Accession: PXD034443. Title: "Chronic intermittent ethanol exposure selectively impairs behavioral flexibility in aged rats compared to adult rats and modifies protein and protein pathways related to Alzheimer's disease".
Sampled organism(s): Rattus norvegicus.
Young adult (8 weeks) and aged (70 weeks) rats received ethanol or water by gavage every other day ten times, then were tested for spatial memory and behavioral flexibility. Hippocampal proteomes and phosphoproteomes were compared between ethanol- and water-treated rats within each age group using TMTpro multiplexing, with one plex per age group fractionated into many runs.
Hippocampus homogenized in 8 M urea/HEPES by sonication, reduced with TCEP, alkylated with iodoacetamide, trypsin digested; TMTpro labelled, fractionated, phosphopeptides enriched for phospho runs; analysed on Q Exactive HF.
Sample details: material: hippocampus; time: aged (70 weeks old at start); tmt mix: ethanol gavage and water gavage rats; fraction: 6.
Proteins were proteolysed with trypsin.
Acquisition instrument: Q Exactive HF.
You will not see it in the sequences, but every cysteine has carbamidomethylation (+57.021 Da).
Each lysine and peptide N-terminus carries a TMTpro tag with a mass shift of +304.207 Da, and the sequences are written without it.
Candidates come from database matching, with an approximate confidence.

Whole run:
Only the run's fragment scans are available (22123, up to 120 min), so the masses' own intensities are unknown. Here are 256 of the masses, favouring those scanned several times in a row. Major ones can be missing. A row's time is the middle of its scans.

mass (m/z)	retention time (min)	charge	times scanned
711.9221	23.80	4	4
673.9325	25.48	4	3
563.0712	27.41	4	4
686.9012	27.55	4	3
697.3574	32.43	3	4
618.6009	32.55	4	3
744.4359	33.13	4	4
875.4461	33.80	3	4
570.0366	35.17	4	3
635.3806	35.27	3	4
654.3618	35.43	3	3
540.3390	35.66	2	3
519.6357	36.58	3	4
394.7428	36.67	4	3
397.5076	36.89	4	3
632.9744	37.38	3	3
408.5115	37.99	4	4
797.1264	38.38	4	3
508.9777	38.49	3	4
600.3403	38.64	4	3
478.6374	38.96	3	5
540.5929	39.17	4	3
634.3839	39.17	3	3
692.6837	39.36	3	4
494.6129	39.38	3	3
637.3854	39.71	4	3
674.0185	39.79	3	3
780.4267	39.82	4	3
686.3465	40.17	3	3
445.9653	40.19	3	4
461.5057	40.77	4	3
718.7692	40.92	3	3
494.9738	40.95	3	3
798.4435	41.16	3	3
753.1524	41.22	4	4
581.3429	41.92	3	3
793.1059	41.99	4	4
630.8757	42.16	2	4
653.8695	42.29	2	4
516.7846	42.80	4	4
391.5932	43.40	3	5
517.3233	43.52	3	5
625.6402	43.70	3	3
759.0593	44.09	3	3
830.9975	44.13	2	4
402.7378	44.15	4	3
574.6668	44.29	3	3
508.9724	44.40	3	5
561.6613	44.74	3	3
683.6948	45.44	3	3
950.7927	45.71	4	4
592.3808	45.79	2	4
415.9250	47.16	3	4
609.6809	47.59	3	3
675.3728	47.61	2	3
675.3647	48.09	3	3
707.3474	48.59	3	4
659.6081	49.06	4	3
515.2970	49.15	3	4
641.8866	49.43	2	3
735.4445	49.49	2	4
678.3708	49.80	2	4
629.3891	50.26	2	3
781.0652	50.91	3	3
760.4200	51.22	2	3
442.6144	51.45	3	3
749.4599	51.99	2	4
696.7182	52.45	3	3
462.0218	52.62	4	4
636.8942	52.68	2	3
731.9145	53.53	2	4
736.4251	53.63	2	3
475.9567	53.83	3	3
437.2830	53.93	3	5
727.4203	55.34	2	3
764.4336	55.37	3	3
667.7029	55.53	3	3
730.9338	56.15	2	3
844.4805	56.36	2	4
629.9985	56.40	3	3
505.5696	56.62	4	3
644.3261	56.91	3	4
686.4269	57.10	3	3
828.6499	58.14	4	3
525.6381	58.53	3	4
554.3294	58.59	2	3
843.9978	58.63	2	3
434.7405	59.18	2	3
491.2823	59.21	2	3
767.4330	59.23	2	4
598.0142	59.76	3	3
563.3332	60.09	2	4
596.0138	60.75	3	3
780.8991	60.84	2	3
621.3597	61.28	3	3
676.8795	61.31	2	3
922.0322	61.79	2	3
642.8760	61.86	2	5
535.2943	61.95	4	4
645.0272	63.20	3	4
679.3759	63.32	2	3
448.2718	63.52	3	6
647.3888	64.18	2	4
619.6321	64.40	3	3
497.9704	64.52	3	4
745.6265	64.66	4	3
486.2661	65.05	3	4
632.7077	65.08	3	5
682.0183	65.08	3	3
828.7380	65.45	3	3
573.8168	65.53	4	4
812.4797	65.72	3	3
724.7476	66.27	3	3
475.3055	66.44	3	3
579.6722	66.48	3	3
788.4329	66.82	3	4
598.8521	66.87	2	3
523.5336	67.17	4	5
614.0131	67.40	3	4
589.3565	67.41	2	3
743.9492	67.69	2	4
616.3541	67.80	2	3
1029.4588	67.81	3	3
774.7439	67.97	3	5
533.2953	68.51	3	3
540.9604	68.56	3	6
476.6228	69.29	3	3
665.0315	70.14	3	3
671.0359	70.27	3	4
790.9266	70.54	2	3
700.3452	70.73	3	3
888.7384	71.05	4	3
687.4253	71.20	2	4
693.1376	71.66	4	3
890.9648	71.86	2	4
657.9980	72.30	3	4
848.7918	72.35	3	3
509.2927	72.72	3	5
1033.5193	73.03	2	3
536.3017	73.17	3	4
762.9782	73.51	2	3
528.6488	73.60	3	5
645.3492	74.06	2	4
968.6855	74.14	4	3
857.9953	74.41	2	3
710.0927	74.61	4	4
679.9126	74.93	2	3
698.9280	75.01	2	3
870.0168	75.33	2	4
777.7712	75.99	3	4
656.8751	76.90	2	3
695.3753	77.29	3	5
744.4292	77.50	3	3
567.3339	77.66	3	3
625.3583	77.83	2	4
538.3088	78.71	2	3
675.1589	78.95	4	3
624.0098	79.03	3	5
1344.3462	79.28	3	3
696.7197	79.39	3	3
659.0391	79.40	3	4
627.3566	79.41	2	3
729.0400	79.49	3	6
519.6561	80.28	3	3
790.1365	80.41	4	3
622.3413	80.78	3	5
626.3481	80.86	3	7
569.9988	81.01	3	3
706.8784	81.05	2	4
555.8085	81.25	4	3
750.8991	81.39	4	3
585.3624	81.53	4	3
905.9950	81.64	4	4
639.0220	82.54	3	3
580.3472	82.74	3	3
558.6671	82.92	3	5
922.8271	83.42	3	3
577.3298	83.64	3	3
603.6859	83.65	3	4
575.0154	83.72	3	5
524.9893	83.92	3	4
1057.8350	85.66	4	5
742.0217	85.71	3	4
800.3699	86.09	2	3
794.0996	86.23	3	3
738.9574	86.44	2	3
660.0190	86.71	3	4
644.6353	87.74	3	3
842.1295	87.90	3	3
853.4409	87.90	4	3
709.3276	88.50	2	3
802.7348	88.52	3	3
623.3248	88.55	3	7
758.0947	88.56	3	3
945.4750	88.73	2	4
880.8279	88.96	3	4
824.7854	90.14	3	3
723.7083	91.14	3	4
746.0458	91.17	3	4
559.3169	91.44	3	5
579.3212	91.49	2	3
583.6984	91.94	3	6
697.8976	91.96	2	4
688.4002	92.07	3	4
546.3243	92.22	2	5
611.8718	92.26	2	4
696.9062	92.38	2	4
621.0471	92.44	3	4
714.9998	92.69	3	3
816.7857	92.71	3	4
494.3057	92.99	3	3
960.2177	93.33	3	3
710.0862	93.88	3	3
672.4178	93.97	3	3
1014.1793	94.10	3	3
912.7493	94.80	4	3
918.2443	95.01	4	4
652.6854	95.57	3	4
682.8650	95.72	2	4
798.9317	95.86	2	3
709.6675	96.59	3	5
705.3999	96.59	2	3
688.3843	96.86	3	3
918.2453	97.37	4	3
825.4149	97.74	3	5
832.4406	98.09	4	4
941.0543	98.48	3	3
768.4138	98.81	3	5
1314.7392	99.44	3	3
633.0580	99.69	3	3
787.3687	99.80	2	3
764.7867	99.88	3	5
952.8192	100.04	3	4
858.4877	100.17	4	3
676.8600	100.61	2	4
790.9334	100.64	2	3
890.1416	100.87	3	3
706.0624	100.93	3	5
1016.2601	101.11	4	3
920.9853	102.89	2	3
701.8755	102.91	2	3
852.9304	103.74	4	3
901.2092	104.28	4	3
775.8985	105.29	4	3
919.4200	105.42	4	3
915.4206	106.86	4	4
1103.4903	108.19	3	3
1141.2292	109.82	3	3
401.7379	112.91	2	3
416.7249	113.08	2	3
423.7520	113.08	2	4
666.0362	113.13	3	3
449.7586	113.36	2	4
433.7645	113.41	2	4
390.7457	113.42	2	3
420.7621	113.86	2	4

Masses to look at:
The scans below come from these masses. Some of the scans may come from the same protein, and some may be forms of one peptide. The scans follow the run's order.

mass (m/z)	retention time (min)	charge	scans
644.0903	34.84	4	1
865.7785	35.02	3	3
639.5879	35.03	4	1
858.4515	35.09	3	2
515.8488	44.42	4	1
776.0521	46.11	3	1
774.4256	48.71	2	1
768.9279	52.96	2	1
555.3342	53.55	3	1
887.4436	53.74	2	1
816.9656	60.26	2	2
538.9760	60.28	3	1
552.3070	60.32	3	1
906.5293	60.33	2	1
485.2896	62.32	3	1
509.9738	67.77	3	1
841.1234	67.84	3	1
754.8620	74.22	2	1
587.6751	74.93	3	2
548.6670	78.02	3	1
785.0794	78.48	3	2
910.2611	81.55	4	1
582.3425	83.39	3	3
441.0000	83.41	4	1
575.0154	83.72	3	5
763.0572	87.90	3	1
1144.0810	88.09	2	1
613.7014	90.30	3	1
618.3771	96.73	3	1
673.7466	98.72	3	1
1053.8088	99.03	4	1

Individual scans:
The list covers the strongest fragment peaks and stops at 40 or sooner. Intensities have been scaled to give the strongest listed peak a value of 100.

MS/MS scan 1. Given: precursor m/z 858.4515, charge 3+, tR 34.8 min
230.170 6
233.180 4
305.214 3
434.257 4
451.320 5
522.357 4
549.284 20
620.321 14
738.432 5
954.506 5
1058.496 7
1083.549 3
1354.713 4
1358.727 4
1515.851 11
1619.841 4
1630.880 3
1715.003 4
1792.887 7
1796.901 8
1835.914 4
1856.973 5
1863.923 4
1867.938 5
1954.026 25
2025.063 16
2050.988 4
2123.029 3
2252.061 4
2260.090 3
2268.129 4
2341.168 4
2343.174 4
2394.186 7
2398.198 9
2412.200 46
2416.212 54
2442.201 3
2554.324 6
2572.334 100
Leading candidate: EDAPPEDKESESEAK
Match confidence: 99%
Source protein: Phosphatidate cytidylyltransferase 2 (Cds2, Q91XU8)
Fragment annotation: 305.214 = whole tag | 434.257 = b1 | 451.320 = y1 | 522.357 = y2 | 549.284 = b2 | 620.321 = b3 | 738.432 = y4 | 954.506 = y6 | 1058.496 = b7 | 1083.549 = y7 | 1515.851 = y8 | 1619.841 = b9 | 1630.880 = y9 | 1835.914 = b11 | 1856.973 = y11 | 1954.026 = y12 | 2025.063 = y13 | 2123.029 = b14

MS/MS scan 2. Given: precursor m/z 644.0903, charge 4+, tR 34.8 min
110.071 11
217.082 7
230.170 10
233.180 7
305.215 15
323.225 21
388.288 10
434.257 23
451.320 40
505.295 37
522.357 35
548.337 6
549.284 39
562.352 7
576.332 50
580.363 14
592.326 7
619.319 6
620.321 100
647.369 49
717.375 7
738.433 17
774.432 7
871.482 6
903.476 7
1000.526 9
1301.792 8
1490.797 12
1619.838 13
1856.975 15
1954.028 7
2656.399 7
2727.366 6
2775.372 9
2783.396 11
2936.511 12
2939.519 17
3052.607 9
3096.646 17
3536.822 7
Same neutral mass as scan 1, in a different charge state and at about the same time. Recurring here: that scan's b2, b3, b9, y1, y2, y4, y11 and y12.
Leading candidate: EDAPPEDKESESEAK
Match confidence: 99%
Source protein: Phosphatidate cytidylyltransferase 2 (Cds2, Q91XU8)
Fragment annotation: 217.082 = internal ES | 305.215 = whole tag | 434.257 = b1 | 451.320 = y1 | 522.357 = y2 | 548.337 = internal DK | 549.284 = b2 | 562.352 = internal KE | 592.326 = a3 | 620.321 = b3 | 717.375 = b4 | 738.433 = y4 | 774.432 = internal PEDK | 871.482 = internal PPEDK | 903.476 = internal PEDKE | 1000.526 = internal PPEDKE | 1490.797 = b8 | 1619.838 = b9 | 1856.975 = y11 | 1954.028 = y12

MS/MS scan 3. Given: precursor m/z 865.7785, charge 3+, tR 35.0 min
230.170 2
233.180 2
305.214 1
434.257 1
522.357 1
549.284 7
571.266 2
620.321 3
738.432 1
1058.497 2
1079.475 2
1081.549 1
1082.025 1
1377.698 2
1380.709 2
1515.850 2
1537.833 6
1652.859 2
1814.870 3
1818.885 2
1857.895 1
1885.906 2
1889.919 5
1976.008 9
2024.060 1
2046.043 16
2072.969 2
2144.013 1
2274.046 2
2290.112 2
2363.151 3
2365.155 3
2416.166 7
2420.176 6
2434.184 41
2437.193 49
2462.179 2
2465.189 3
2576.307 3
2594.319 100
Leading candidate: EDAPPEDKESESEAK, carrying a sodium ion in place of a proton (+21.982 Da) at an undetermined site
Match confidence: 40%
Competing matches: none of these 60%
Source protein: Phosphatidate cytidylyltransferase 2 (Cds2, Q91XU8), if the peptide is right
Fragment annotation: 305.214 = whole tag | 434.257 = b1 | 522.357 = y2 | 549.284 = b2 | 620.321 = b3 | 738.432 = y4 | 1058.497 = b7 | 1081.549 = y14^2 | 1537.833 = y8 | 1652.859 = y9 | 1857.895 = b11 | 1976.008 = y12

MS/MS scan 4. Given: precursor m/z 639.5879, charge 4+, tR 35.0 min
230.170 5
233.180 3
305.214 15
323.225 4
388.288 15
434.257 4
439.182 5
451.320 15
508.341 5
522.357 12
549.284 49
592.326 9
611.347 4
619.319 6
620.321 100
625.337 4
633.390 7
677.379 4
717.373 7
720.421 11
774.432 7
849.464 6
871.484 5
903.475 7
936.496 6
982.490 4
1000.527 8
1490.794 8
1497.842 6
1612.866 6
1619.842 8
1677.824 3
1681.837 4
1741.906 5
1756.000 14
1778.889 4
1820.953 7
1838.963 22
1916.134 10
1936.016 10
Against scan 2, this peptide measures about 18.01 Da lighter. Recurring here: that scan's b1, b2, b3, b4, b8, b9, y1 and y2. Moved by the same mass: that scan's y4 to 720.421, y11 to 1838.963, y12 to 1936.016.
Leading candidate: EDAPPEDKESESE(-18.01)AK
Match confidence: 55%
Competing matches: EDAPPEDKESES(-18.01)EAK 30%; none of these 15%
The fragments leave the site open.
Source protein: Phosphatidate cytidylyltransferase 2 (Cds2, Q91XU8), if the peptide is right
Fragment annotation, assuming the first: 305.214 = whole tag | 434.257 = b1 | 439.182 = internal PPED | 451.320 = y1 | 522.357 = y2 | 549.284 = b2 | 592.326 = a3 | 620.321 = b3 | 633.390 = y3 | 677.379 = internal EDK | 717.373 = b4 | 720.421 = y4 | 774.432 = internal PEDK | 849.464 = y5 | 871.484 = internal PPEDK | 903.475 = internal PEDKE | 936.496 = y6 | 1000.527 = internal PPEDKE | 1490.794 = b8 | 1497.842 = y8 | 1612.866 = y9 | 1619.842 = b9 | 1741.906 = y10 | 1820.953 = y11-H2O | 1838.963 = y11 | 1936.016 = y12

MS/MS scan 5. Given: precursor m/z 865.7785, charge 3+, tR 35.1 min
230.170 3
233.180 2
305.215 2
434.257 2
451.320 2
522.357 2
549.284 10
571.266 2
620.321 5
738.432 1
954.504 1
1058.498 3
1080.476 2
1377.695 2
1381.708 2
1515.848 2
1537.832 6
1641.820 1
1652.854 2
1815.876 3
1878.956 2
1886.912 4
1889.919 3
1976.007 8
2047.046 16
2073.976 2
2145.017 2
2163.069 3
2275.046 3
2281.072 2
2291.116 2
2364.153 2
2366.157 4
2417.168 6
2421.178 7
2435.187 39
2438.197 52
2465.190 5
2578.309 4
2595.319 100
Compared with scan 1, the neutral mass is about 21.98 Da heavier. Shared peaks include scan 1's b1, b2, b3, b7, y1, y2, y4 and y6. Moved by the same mass: scan 1's b9 to 1641.820, b14 to 2145.017, y8 to 1537.832, y9 to 1652.854, y11 to 1878.956.
Leading candidate: EDAPPEDKESESEAK + a sodium ion in place of a proton (+21.982 Da) (site open)
Match confidence: 90%
Source protein: Phosphatidate cytidylyltransferase 2 (Cds2, Q91XU8)
Fragment annotation: 305.215 = whole tag | 434.257 = b1 | 451.320 = y1 | 522.357 = y2 | 549.284 = b2 | 620.321 = b3 | 738.432 = y4 | 954.504 = y6 | 1058.498 = b7 | 1537.832 = y8 | 1641.820 = b9 | 1652.854 = y9 | 1878.956 = y11 | 1976.007 = y12 | 2047.046 = y13 | 2073.976 = b13 | 2145.017 = b14 | 2595.319 = precursor

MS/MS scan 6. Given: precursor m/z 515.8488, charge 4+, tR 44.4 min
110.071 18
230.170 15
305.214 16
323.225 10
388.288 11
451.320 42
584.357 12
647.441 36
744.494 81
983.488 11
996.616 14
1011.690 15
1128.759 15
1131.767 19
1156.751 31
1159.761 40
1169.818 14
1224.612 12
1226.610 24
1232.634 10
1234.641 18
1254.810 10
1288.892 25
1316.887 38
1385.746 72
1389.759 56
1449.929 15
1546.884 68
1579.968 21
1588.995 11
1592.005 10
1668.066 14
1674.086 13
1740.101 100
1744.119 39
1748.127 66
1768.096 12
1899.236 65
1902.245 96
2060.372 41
Leading candidate: KKFPPVK
Match confidence: 99%
Source protein: Protein MON2 homolog (Mon2, D3ZCG3)
Fragment annotation: 305.214 = whole tag | 451.320 = y1 | 647.441 = y3 | 744.494 = y4 | 1169.818 = b2 | 1288.892 = a3 | 1316.887 = b3 | 2060.372 = precursor

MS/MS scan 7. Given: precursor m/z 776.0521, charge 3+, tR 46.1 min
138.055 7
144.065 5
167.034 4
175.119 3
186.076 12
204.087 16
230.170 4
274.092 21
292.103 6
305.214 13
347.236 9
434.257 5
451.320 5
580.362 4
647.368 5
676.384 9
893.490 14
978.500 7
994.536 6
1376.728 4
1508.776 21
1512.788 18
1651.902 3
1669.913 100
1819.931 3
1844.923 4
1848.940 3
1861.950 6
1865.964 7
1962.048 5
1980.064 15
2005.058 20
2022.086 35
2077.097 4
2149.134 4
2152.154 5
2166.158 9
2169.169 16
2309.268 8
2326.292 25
Leading candidate: ELETPSEEK, carrying O-linked sugar of composition HexNAc1Hex1NeuAc1 (+656.228 Da) at an undetermined site
Match confidence: 90%
Source protein: Brevican core protein (Bcan, A6J642)
Fragment annotation: 138.055 = HexNAc fragment oxonium | 144.065 = HexNAc fragment oxonium | 186.076 = HexNAc-H2O oxonium | 204.087 = HexNAc oxonium | 274.092 = NeuAc-H2O oxonium | 292.103 = NeuAc oxonium | 305.214 = whole tag | 434.257 = b1 | 451.320 = y1 | 580.362 = y2 | 676.384 = b3 | 893.490 = y5 | 994.536 = y6 | 1669.913 = Y0

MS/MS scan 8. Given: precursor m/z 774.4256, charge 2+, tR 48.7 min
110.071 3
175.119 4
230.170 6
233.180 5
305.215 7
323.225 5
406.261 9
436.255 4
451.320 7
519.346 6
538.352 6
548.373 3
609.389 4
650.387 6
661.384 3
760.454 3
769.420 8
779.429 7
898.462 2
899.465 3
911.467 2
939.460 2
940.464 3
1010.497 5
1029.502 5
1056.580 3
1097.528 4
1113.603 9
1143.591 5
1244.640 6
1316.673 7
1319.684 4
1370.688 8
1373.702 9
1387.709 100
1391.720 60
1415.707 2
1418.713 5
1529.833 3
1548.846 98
Leading candidate: TLMECASK
Match confidence: 99%
Source protein: tRNA methyltransferase 10 homolog C (Trmt10c, Q5U2R4)
Fragment annotation: 305.215 = whole tag | 406.261 = b1 | 451.320 = y1 | 519.346 = b2 | 538.352 = y2 | 609.389 = y3 | 650.387 = b3 | 769.420 = y4 | 779.429 = b4 | 898.462 = y5 | 899.465 = y5 13C | 911.467 = a5 | 939.460 = b5 | 1010.497 = b6 | 1029.502 = y6 | 1097.528 = b7

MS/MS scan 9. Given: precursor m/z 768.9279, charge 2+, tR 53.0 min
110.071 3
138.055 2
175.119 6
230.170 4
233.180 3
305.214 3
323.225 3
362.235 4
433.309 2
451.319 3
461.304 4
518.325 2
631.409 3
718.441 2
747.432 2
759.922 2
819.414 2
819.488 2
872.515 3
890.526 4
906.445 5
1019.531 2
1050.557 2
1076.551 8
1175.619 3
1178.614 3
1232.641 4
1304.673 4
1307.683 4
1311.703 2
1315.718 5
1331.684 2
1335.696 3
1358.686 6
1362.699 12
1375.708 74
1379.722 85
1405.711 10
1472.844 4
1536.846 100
Leading candidate: GVGLSTACQLAR
Match confidence: 90%
Source protein: Polyprenol dehydrogenase (Dhrsx, A0A8J8YGQ6)
Fragment annotation: 175.119 = y1 | 305.214 = whole tag | 362.235 = b1 | 433.309 = a2 | 461.304 = b2 | 518.325 = b3 | 631.409 = b4 | 718.441 = b5 | 759.922 = precursor-H2O^2 | 819.414 = y7 | 819.488 = b6 | 872.515 = b7-H2O | 890.526 = b7 | 906.445 = y8 | 1019.531 = y9 | 1050.557 = b8 | 1076.551 = y10 | 1175.619 = y11 | 1178.614 = b9 | 1536.846 = precursor

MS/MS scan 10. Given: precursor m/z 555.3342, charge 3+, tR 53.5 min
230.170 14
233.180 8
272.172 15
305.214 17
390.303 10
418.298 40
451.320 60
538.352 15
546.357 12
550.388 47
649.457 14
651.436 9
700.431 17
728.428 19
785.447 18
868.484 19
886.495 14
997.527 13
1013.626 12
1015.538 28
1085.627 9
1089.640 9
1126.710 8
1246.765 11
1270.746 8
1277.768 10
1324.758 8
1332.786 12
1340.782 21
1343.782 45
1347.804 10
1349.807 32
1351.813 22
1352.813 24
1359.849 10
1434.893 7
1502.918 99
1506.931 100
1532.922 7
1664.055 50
Leading candidate: IQE(-18.01)AGTEVVK
Match confidence: 90%
Source protein: Malate dehydrogenase, mitochondrial (Mdh2, P04636)
Fragment annotation: 305.214 = whole tag | 390.303 = a1 | 418.298 = b1 | 451.320 = y1 | 546.357 = b2 | 550.388 = y2 | 649.457 = y3 | 700.431 = a4 | 728.428 = b4 | 785.447 = b5 | 868.484 = b6-H2O | 886.495 = b6 | 997.527 = b7-H2O | 1015.538 = b7

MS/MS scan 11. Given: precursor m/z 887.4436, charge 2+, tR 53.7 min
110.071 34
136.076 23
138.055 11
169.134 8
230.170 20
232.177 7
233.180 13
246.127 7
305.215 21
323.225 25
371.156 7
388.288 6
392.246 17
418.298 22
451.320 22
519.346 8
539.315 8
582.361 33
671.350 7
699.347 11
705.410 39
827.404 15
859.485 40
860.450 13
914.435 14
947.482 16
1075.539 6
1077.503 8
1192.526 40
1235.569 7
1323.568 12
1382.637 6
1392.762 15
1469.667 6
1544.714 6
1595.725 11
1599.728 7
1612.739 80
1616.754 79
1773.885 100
Leading candidate: SFCQSYDMK
Match confidence: 99%
Source protein: Protein MON2 homolog (Mon2, D3ZCG3)
Fragment annotation: 136.076 = immonium Y | 305.215 = whole tag | 392.246 = b1 | 451.320 = y1 | 539.315 = b2 | 582.361 = y2 | 671.350 = a3 | 699.347 = b3 | 827.404 = b4 | 860.450 = y4 | 914.435 = b5 | 947.482 = y5 | 1075.539 = y6 | 1077.503 = b6 | 1192.526 = b7 | 1235.569 = y7 | 1323.568 = b8 | 1382.637 = y8 | 1773.885 = precursor

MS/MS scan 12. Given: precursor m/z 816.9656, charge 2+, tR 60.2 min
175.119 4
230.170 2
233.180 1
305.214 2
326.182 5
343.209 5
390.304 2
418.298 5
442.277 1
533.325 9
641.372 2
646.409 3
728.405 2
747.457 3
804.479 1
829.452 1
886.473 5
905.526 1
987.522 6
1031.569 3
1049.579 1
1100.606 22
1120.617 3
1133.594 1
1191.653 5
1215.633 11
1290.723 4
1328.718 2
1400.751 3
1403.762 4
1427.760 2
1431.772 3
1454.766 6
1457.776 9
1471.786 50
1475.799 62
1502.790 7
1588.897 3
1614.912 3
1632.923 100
Leading candidate: LDLTGTSGAAVPAR
Match confidence: 99%
Source protein: Heat shock 70 kDa protein 12A (Hspa12a, A0A8I6A691)
Fragment annotation: 175.119 = y1 | 305.214 = whole tag | 326.182 = y3-NH3 | 343.209 = y3 | 390.304 = a1 | 418.298 = b1 | 442.277 = y4 | 533.325 = b2 | 641.372 = y7 | 646.409 = b3 | 728.405 = y8 | 747.457 = b4 | 804.479 = b5 | 829.452 = y9 | 886.473 = y10 | 905.526 = b6 | 987.522 = y11 | 1031.569 = b8-H2O | 1049.579 = b8 | 1100.606 = y12 | 1120.617 = b9 | 1191.653 = b10 | 1215.633 = y13 | 1290.723 = b11 | 1632.923 = precursor

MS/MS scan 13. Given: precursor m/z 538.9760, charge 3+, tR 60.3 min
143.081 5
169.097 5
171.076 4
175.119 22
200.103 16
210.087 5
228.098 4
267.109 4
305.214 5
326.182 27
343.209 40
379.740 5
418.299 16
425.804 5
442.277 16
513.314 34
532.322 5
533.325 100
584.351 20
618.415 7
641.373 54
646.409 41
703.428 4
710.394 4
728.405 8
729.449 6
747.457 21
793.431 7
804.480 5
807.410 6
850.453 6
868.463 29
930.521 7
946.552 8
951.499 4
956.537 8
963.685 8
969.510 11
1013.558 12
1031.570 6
Compared with scan 12, this peptide measures about 18.01 Da lighter. Recurring here: scan 12's b3, b4, b5, y1, y3, y4, y7 and y8. Shifted by that mass: that scan's b8 to 1031.570, y10 to 868.463, y11 to 969.510.
Leading candidate: LDLTGT(-18.01)SGAAVPAR
Match confidence: 85%
Competing matches: none of these 15%
Source protein: Heat shock 70 kDa protein 12A (Hspa12a, A0A8I6A691)
Fragment annotation: 143.081 = internal AA | 169.097 = internal PA | 171.076 = internal T(-18.01)S | 175.119 = y1 | 200.103 = internal GAA | 210.087 = internal GT(-18.01)S-H2O | 228.098 = internal GT(-18.01)S | 305.214 = whole tag | 326.182 = y3-NH3 | 343.209 = y3 | 418.299 = b1 | 442.277 = y4 | 513.314 = y5 | 533.325 = b2 | 584.351 = y6 | 618.415 = a3 | 641.373 = y7 | 646.409 = b3 | 710.394 = y8-H2O | 728.405 = y8 | 729.449 = b4-H2O | 747.457 = b4 | 793.431 = y9-H2O | 804.480 = b5 | 850.453 = y10-H2O | 868.463 = y10 | 951.499 = y11-H2O | 956.537 = b7-H2O | 969.510 = y11 | 1013.558 = b8-H2O | 1031.570 = b8

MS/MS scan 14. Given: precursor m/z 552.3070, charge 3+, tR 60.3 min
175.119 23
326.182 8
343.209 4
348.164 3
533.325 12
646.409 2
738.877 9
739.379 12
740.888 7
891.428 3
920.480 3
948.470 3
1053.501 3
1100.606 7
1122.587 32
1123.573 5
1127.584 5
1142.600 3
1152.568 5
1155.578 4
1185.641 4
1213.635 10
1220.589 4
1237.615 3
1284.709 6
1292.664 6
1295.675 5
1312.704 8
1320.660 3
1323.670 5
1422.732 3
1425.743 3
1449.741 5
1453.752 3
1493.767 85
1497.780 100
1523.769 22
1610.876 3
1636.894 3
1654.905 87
Leading candidate: none found

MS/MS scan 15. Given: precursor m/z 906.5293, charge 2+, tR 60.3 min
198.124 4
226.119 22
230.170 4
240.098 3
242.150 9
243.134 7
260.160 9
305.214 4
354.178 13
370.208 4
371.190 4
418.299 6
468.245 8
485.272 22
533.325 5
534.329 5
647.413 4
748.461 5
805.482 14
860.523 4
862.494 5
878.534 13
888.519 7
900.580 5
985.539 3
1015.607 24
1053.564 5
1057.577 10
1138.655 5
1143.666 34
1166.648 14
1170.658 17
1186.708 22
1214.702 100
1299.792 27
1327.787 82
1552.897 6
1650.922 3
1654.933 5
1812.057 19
Leading candidate: YKDQAIPQQL
Match confidence: 99%
Source protein: Stum, mechanosensory transduction mediator homolog (Stum, A0ABK0L417)
Fragment annotation: 198.124 = internal PQ-CO | 226.119 = internal PQ | 242.150 = y2-H2O | 243.134 = y2-NH3 | 260.160 = y2 | 305.214 = whole tag | 354.178 = internal PQQ | 370.208 = y3-H2O | 371.190 = y3-NH3 | 468.245 = y4-NH3 | 485.272 = y4 | 900.580 = b2 | 1015.607 = b3 | 1143.666 = b4 | 1186.708 = a5 | 1214.702 = b5 | 1299.792 = a6 | 1327.787 = b6 | 1552.897 = b8 | 1812.057 = precursor

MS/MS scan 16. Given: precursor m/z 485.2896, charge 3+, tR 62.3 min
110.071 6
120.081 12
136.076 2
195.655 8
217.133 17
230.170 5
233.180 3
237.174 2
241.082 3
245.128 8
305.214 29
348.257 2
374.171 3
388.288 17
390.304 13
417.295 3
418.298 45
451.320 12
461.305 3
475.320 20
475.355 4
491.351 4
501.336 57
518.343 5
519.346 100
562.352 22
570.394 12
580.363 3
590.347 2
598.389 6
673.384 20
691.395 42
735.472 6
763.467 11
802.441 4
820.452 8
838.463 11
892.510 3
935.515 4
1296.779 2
Leading candidate: ITPFEE(-18.01)K
Match confidence: 70%
Competing matches: ITPFE(-18.01)EK 20%
The fragments leave the site open.
Source protein: Malate dehydrogenase, mitochondrial (Mdh2, P04636)
Fragment annotation, assuming the first: 120.081 = immonium F | 217.133 = internal PF-CO | 241.082 = internal EE(-18.01) | 245.128 = internal PF | 305.214 = whole tag | 374.171 = internal PFE | 390.304 = a1 | 418.298 = b1 | 451.320 = y1 | 491.351 = a2 | 501.336 = b2-H2O | 519.346 = b2 | 562.352 = y2 | 598.389 = b3-H2O | 673.384 = y3-H2O | 691.395 = y3 | 735.472 = a4 | 763.467 = b4 | 820.452 = y4-H2O | 838.463 = y4 | 892.510 = b5 | 935.515 = y5

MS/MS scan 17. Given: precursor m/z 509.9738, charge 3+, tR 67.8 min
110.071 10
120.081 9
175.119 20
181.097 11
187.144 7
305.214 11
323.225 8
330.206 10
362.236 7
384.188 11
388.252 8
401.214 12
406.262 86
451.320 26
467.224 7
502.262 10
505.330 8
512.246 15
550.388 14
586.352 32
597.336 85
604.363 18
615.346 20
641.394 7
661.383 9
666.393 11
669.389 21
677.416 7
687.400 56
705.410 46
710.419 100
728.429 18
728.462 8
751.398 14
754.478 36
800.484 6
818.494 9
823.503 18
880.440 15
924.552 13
Leading candidate: no confident match

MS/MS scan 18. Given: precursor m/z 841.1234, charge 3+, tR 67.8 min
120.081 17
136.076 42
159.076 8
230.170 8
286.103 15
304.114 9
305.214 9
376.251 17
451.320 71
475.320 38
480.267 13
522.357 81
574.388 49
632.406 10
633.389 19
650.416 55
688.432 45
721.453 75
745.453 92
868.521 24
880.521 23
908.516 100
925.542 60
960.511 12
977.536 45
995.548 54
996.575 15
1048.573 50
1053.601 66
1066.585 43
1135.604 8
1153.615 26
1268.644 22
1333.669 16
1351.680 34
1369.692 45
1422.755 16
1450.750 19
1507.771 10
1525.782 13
Leading candidate: AVVNGYSASDTVGAGFAQAK
Match confidence: 99%
Source protein: Heat shock 70 kDa protein 12A (Hspa12a, A0A8I6A691)
Fragment annotation: 120.081 = immonium F | 136.076 = immonium Y | 159.076 = internal SA | 286.103 = internal SDT-H2O | 304.114 = internal SDT | 305.214 = whole tag | 376.251 = b1 | 451.320 = y1 | 475.320 = b2 | 522.357 = y2 | 574.388 = b3 | 632.406 = y3-H2O | 633.389 = y3-NH3 | 650.416 = y3 | 688.432 = b4 | 721.453 = y4 | 745.453 = b5 | 868.521 = y5 | 880.521 = a6 | 908.516 = b6 | 925.542 = y6 | 977.536 = b7-H2O | 995.548 = b7 | 996.575 = y7 | 1048.573 = b8-H2O | 1053.601 = y8 | 1066.585 = b8 | 1135.604 = b9-H2O | 1153.615 = b9 | 1268.644 = b10 | 1351.680 = b11-H2O | 1369.692 = b11 | 1450.750 = b12-H2O | 1507.771 = b13-H2O | 1525.782 = b13

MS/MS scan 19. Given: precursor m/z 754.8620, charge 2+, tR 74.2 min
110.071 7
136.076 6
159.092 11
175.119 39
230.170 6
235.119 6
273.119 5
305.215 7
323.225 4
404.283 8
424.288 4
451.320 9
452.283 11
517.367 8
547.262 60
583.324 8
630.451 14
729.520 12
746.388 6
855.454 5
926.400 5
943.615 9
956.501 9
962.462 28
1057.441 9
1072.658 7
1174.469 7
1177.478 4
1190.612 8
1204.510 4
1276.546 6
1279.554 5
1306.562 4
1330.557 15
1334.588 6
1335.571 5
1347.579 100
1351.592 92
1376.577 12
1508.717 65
Leading candidate: FMYTDWADR
Match confidence: 99%
Source protein: Neuroligin-2 (Nlgn2, Q62888) (or a close relative)
Fragment annotation: 136.076 = immonium Y | 159.092 = immonium W | 175.119 = y1 | 273.119 = y2-NH3 | 305.215 = whole tag | 424.288 = a1 | 452.283 = b1 | 547.262 = y4 | 583.324 = b2 | 746.388 = b3 | 926.400 = y7 | 962.462 = b5 | 1057.441 = y8 | 1508.717 = precursor

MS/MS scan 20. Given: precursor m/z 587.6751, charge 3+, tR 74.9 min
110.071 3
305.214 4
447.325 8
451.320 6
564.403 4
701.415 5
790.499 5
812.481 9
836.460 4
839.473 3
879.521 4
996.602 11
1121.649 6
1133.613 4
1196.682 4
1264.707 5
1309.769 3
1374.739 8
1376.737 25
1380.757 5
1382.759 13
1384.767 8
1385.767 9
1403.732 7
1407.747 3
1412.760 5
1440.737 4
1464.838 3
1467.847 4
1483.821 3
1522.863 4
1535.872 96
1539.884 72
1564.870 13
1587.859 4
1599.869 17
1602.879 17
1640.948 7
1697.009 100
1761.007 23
Leading candidate: M(+15.99)IAEAIPELK and a sodium ion in place of a proton (+21.982 Da), position not fixed by the fragments
Match confidence: 40%
Competing matches: none of these 60%
Source protein: Malate dehydrogenase, mitochondrial (Mdh2, P04636), if the peptide is right
Fragment annotation: 305.214 = whole tag | 451.320 = y1 | 564.403 = y2 | 701.415 = b4-CH4SO | 812.481 = y4 | 996.602 = y6 | 1133.613 = b8-CH4SO | 1196.682 = y8 | 1309.769 = y9 | 1761.007 = precursor

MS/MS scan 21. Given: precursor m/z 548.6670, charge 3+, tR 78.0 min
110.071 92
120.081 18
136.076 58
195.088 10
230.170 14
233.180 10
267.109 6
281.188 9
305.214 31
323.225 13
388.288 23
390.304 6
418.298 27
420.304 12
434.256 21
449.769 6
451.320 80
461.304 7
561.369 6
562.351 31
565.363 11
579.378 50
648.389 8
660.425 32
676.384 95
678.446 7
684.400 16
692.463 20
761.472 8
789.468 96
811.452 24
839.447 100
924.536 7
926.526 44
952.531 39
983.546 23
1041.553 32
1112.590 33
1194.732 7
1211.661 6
Leading candidate: LEEYLIQK
Match confidence: 99%
Source protein: Ankyrin repeat and LEM domain-containing protein 2 (Ankle2, Q7TP65)
Fragment annotation: 136.076 = immonium Y | 305.214 = whole tag | 390.304 = a1 | 418.298 = b1 | 451.320 = y1 | 561.369 = y2-H2O | 562.351 = y2-NH3 | 579.378 = y2 | 648.389 = a3 | 676.384 = b3 | 692.463 = y3 | 811.452 = a4 | 839.447 = b4 | 924.536 = a5 | 952.531 = b5

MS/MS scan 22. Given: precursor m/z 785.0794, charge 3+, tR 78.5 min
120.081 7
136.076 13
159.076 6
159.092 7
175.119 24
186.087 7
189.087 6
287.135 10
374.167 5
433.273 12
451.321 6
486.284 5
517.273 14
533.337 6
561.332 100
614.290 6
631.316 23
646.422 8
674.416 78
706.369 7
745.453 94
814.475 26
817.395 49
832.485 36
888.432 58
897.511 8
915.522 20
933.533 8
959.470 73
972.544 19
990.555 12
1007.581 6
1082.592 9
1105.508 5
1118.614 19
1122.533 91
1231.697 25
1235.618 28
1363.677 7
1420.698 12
Leading candidate: GAQIASTGQLYAAWNGGLDR
Match confidence: 99%
Source protein: Brevican core protein (Bcan, A6J642)
Fragment annotation: 136.076 = immonium Y | 159.076 = internal AS | 159.092 = immonium W | 175.119 = y1 | 186.087 = internal GQ | 189.087 = internal ST | 287.135 = internal TGQ | 374.167 = internal STGQ | 433.273 = b2 | 517.273 = y5 | 533.337 = a3 | 561.332 = b3 | 614.290 = y6-NH3 | 631.316 = y6 | 646.422 = a4 | 674.416 = b4 | 745.453 = b5 | 814.475 = b6-H2O | 817.395 = y7 | 832.485 = b6 | 888.432 = y8 | 915.522 = b7-H2O | 933.533 = b7 | 959.470 = y9 | 972.544 = b8-H2O | 990.555 = b8 | 1105.508 = y10-NH3 | 1118.614 = b9 | 1122.533 = y10 | 1231.697 = b10 | 1235.618 = y11 | 1363.677 = y12 | 1420.698 = y13

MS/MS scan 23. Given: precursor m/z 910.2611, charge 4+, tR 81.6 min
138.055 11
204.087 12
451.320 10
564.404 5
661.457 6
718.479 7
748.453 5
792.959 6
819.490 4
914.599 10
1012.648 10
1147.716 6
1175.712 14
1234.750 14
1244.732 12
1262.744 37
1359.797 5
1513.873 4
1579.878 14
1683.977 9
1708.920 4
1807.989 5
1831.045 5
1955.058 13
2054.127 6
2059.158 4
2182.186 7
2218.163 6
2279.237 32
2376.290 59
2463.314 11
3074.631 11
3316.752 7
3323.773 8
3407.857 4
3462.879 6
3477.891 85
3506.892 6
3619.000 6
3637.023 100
Leading candidate: LREPVLYSPPGAVFVEPNRNEYLELK
Match confidence: 99%
Source protein: SLIT and NTRK-like family, member 5 (Slitrk5, M0R9U3)
Fragment annotation: 451.320 = y1 | 564.404 = y2 | 792.959 = b12^2 | 1012.648 = b6 | 1147.716 = a7 | 1175.712 = b7 | 1234.750 = a8 | 1244.732 = b8-H2O | 1262.744 = b8 | 1359.797 = b9 | 1513.873 = b11 | 1579.878 = y10 | 1683.977 = b13 | 1708.920 = y11 | 1807.989 = y12 | 1831.045 = b14 | 1955.058 = y13 | 2054.127 = y14 | 2059.158 = b16 | 2182.186 = y16 | 2279.237 = y17 | 2376.290 = y18 | 2463.314 = y19 | 3074.631 = b24

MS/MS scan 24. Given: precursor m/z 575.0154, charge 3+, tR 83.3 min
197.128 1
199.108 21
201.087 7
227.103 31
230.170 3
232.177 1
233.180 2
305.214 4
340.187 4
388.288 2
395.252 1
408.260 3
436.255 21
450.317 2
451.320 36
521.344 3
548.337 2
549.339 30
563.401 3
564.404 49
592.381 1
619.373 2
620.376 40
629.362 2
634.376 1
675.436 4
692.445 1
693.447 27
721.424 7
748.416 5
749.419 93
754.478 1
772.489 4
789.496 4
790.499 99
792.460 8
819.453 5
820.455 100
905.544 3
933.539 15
Leading candidate: MIAEAIPELK
Match confidence: 99%
Source protein: Malate dehydrogenase, mitochondrial (Mdh2, P04636)
Fragment annotation: 199.108 = internal PE-CO | 201.087 = internal AE | 227.103 = internal PE | 305.214 = whole tag | 340.187 = internal IPE | 408.260 = a1 | 436.255 = b1 | 451.320 = y1 | 521.344 = a2 | 549.339 = b2 | 564.404 = y2 | 592.381 = a3 | 620.376 = b3 | 675.436 = y3-H2O | 693.447 = y3 | 721.424 = a4 | 749.419 = b4 | 772.489 = y4-H2O | 790.499 = y4 | 792.460 = a5 | 820.455 = b5 | 905.544 = a6 | 933.539 = b6

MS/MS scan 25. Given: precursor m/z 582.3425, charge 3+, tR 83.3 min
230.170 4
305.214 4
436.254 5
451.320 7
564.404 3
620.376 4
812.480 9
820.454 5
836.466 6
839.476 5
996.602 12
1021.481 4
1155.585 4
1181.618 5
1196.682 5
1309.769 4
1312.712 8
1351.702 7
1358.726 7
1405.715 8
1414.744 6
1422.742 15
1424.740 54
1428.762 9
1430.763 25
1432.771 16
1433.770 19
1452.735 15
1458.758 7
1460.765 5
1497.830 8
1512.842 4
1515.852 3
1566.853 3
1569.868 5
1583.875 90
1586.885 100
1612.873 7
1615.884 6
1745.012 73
Leading candidate: no confident match

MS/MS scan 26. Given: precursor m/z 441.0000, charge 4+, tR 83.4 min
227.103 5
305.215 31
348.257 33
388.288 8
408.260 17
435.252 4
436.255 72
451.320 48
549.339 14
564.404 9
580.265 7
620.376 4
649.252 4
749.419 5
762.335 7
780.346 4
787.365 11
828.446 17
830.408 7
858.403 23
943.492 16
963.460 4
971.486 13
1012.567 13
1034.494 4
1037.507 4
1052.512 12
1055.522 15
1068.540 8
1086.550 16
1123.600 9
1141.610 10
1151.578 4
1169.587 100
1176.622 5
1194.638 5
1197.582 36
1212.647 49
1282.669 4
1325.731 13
Leading candidate: unidentified

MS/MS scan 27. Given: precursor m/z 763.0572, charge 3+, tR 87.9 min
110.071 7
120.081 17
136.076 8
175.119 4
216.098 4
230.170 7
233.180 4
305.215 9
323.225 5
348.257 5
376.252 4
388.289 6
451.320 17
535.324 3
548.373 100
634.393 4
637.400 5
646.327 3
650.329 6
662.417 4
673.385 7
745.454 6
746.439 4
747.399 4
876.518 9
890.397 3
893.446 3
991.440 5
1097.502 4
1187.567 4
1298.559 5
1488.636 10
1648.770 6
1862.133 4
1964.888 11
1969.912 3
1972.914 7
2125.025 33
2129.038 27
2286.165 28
Leading candidate: VMVELLGSYTEDNASQAR
Match confidence: 90%
Source protein: Eukaryotic translation initiation factor 3 subunit M (Eif3m, A6HNV6)
Fragment annotation: 136.076 = immonium Y | 175.119 = y1 | 305.215 = whole tag | 535.324 = b2 | 634.393 = b3 | 646.327 = y6 | 876.518 = b5 | 890.397 = y8 | 991.440 = y9 | 1298.559 = y12

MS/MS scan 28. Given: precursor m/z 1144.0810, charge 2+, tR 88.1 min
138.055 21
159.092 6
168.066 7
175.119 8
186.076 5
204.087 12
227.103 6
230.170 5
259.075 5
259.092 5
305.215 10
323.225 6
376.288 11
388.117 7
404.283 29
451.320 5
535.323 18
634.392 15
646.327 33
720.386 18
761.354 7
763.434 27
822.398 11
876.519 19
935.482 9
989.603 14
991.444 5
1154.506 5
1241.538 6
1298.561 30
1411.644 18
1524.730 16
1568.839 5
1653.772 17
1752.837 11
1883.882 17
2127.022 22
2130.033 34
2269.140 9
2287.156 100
Same neutral mass as scan 27, at another charge and at about the same time. Shared peaks include scan 27's b2, b3, b5, y1, y6, y9 and y12.
Leading candidate: VMVELLGSYTEDNASQAR
Match confidence: 99%
Source protein: Eukaryotic translation initiation factor 3 subunit M (Eif3m, A6HNV6)
Fragment annotation: 175.119 = y1 | 305.215 = whole tag | 376.288 = a1 | 404.283 = b1 | 535.323 = b2 | 634.392 = b3 | 646.327 = y6 | 761.354 = y7 | 763.434 = b4 | 876.519 = b5 | 989.603 = b6 | 991.444 = y9 | 1154.506 = y10 | 1241.538 = y11 | 1298.561 = y12 | 1411.644 = y13 | 1524.730 = y14 | 1653.772 = y15 | 1752.837 = y16 | 1883.882 = y17 | 2287.156 = precursor

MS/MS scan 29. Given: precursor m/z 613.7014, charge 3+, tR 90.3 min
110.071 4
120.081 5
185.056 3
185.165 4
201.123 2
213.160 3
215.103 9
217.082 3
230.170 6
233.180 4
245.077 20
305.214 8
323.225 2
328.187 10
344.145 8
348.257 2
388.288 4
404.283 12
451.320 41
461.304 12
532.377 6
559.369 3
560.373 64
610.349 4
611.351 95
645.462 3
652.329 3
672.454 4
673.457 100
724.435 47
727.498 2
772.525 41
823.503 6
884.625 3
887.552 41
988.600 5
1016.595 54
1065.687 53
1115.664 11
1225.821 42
Leading candidate: VGVLVDEVICK
Match confidence: 99%
Source protein: SLIT and NTRK-like family, member 5 (Slitrk5, M0R9U3)
Fragment annotation: 185.165 = internal VL-CO | 213.160 = internal VL | 215.103 = internal VD | 217.082 = internal DE-CO | 245.077 = internal DE | 305.214 = whole tag | 328.187 = internal LVD | 344.145 = internal VDE | 404.283 = b1 | 451.320 = y1 | 461.304 = b2 | 532.377 = a3 | 560.373 = b3 | 611.351 = y2 | 645.462 = a4 | 673.457 = b4 | 724.435 = y3 | 772.525 = b5 | 823.503 = y4 | 887.552 = b6 | 988.600 = a7 | 1016.595 = b7 | 1115.664 = b8

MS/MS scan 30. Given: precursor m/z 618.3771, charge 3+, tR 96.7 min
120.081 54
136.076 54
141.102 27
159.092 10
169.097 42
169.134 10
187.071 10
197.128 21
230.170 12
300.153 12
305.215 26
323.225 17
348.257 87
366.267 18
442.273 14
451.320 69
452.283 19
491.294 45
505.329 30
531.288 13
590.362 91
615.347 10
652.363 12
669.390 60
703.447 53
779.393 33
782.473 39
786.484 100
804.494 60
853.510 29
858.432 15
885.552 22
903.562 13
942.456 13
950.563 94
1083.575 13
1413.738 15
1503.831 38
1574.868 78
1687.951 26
Leading candidate: WVITVPAIW(+31.99)K
Match confidence: 90%
Source protein: Heat shock 70 kDa protein 12A (Hspa12a, A0A8I6A691)
Fragment annotation: 141.102 = internal PA-CO | 159.092 = immonium W | 169.097 = internal PA | 169.134 = internal VP-CO | 197.128 = internal VP | 305.215 = whole tag | 451.320 = y1 | 491.294 = b1 | 590.362 = b2 | 652.363 = y2-NH3 | 669.390 = y2 | 703.447 = b3 | 782.473 = y3 | 786.484 = b4-H2O | 804.494 = b4 | 853.510 = y4 | 885.552 = b5-H2O | 903.562 = b5 | 950.563 = y5

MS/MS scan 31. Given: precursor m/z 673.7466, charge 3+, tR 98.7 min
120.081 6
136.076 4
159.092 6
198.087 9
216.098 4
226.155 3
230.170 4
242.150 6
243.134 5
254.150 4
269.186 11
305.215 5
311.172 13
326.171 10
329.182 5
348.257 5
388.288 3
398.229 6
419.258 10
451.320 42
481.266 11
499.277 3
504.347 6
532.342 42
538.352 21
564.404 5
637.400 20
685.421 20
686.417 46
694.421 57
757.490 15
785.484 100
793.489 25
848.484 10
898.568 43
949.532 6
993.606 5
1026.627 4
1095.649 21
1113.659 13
Leading candidate: NIPGVIQSLVGWK
Match confidence: 99%
Source protein: Phosphatidate cytidylyltransferase 2 (Cds2, Q91XU8)
Fragment annotation: 159.092 = immonium W | 198.087 = internal QS-H2O | 216.098 = internal QS | 242.150 = internal IQ | 254.150 = internal PGV | 305.215 = whole tag | 311.172 = internal IQS-H2O | 329.182 = internal IQS | 419.258 = b1 | 451.320 = y1 | 504.347 = a2 | 532.342 = b2 | 637.400 = y2 | 686.417 = b4 | 694.421 = y3 | 757.490 = a5 | 785.484 = b5 | 793.489 = y4 | 898.568 = b6 | 993.606 = y6 | 1026.627 = b7 | 1095.649 = b8-H2O | 1113.659 = b8

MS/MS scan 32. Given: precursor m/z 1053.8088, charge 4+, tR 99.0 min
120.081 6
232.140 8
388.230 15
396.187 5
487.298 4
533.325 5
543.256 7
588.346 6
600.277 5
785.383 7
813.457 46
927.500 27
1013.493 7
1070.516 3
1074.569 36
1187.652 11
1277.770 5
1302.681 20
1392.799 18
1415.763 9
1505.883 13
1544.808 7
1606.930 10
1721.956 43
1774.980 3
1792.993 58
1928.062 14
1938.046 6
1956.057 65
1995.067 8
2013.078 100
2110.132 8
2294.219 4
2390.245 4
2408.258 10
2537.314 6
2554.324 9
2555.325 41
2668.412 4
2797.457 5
Leading candidate: LN(+0.98)SKPQDLTDAYGPPSNFLEIDIFNPQTVGVGR
Match confidence: 95%
Source protein: RCG36369, isoform CRA_b (rCG_36369, A6IQ98)
Fragment annotation: 120.081 = immonium F | 232.140 = y2 | 388.230 = y4 | 396.187 = internal PPSN | 487.298 = y5 | 533.325 = b2 | 543.256 = internal PPSNF | 588.346 = y6 | 813.457 = y8 | 927.500 = y9 | 1074.569 = y10 | 1187.652 = y11 | 1277.770 = b6 | 1302.681 = y12 | 1392.799 = b7 | 1415.763 = y13 | 1505.883 = b8 | 1544.808 = y14 | 1606.930 = b9 | 1721.956 = b10 | 1774.980 = b11-H2O | 1792.993 = b11 | 1928.062 = a12 | 1938.046 = b12-H2O | 1956.057 = b12 | 1995.067 = b13-H2O | 2013.078 = b13 | 2110.132 = b14 | 2294.219 = b16 | 2390.245 = b17-H2O | 2408.258 = b17 | 2537.314 = b18-H2O | 2555.325 = b18 | 2668.412 = b19 | 2797.457 = b20

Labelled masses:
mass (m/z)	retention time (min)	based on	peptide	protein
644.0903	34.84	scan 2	EDAPPEDKESESEAK	Cds2
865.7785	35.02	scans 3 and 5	EDAPPEDKESESEAK plus a sodium ion in place of a proton (+21.982 Da), site not determined	Cds2
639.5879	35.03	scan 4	EDAPPEDKESESE(-18.01)AK (uncertain)	Cds2, if the peptide is right
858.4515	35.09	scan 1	EDAPPEDKESESEAK	Cds2
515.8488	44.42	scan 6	KKFPPVK	Mon2
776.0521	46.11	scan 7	ELETPSEEK with O-linked sugar of composition HexNAc1Hex1NeuAc1 (+656.228 Da); the site is not settled	Bcan
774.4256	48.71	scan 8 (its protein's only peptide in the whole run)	TLMECASK	Trmt10c (rests on one peptide)
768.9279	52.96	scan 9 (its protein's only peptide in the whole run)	GVGLSTACQLAR	Dhrsx (rests on one peptide)
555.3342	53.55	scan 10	IQE(-18.01)AGTEVVK	Mdh2
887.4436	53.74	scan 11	SFCQSYDMK	Mon2
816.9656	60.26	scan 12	LDLTGTSGAAVPAR	Hspa12a
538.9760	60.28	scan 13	LDLTGT(-18.01)SGAAVPAR	Hspa12a
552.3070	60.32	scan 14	unknown	-
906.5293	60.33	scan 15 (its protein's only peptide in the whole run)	YKDQAIPQQL	Stum (rests on one peptide)
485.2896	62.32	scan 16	ITPFEE(-18.01)K (site uncertain)	Mdh2
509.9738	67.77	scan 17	unknown	-
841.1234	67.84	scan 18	AVVNGYSASDTVGAGFAQAK	Hspa12a
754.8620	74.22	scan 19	FMYTDWADR	Nlgn2 (or a close relative)
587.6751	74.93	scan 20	M(+15.99)IAEAIPELK + a sodium ion in place of a proton (+21.982 Da) (site open) (only a guess)	Mdh2, if the peptide is right
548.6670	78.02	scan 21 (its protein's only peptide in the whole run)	LEEYLIQK	Ankle2 (rests on one peptide)
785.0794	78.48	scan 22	GAQIASTGQLYAAWNGGLDR	Bcan
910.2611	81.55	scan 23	LREPVLYSPPGAVFVEPNRNEYLELK	Slitrk5
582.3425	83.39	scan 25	unknown	-
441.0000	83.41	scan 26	unknown	-
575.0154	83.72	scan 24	MIAEAIPELK	Mdh2
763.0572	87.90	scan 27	VMVELLGSYTEDNASQAR	Eif3m
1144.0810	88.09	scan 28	VMVELLGSYTEDNASQAR	Eif3m
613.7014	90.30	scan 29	VGVLVDEVICK	Slitrk5
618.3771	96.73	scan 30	WVITVPAIW(+31.99)K	Hspa12a
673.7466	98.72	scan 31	NIPGVIQSLVGWK	Cds2
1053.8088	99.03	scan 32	LN(+0.98)SKPQDLTDAYGPPSNFLEIDIFNPQTVGVGR	RCG36369, isoform CRA_b (A6IQ98)

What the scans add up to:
- Scans 1, 2, 5 and 31: 2 peptides of Phosphatidate cytidylyltransferase 2 (Cds2, Q91XU8). These scans cover residues 11-25 and 315-327 of its 443 residues. Scans 3 and 4 may belong here too.
- Scans 6 and 11: 2 peptides of Protein MON2 homolog (Mon2, D3ZCG3). These scans cover residues 30-36 and 370-378 of its 1715 residues.
- Scans 7 and 22: 2 peptides of Brevican core protein (Bcan, A6J642). These scans cover residues 280-299 and 582-590 of its 883 residues.
- Scans 10, 16 and 24: 3 peptides of Malate dehydrogenase, mitochondrial (Mdh2, P04636). These scans cover residues 230-239 and 308-324 of its 338 residues. Scan 20 may belong here too.
- Scans 12, 13, 18 and 30: 3 peptides of Heat shock 70 kDa protein 12A (Hspa12a, A0A8I6A691). These scans cover residues 215-224, 277-296 and 642-655 of its 691 residues.
- Scans 23 and 29: 2 peptides of SLIT and NTRK-like family, member 5 (Slitrk5, M0R9U3). These scans cover residues 583-593 and 911-936 of its 958 residues.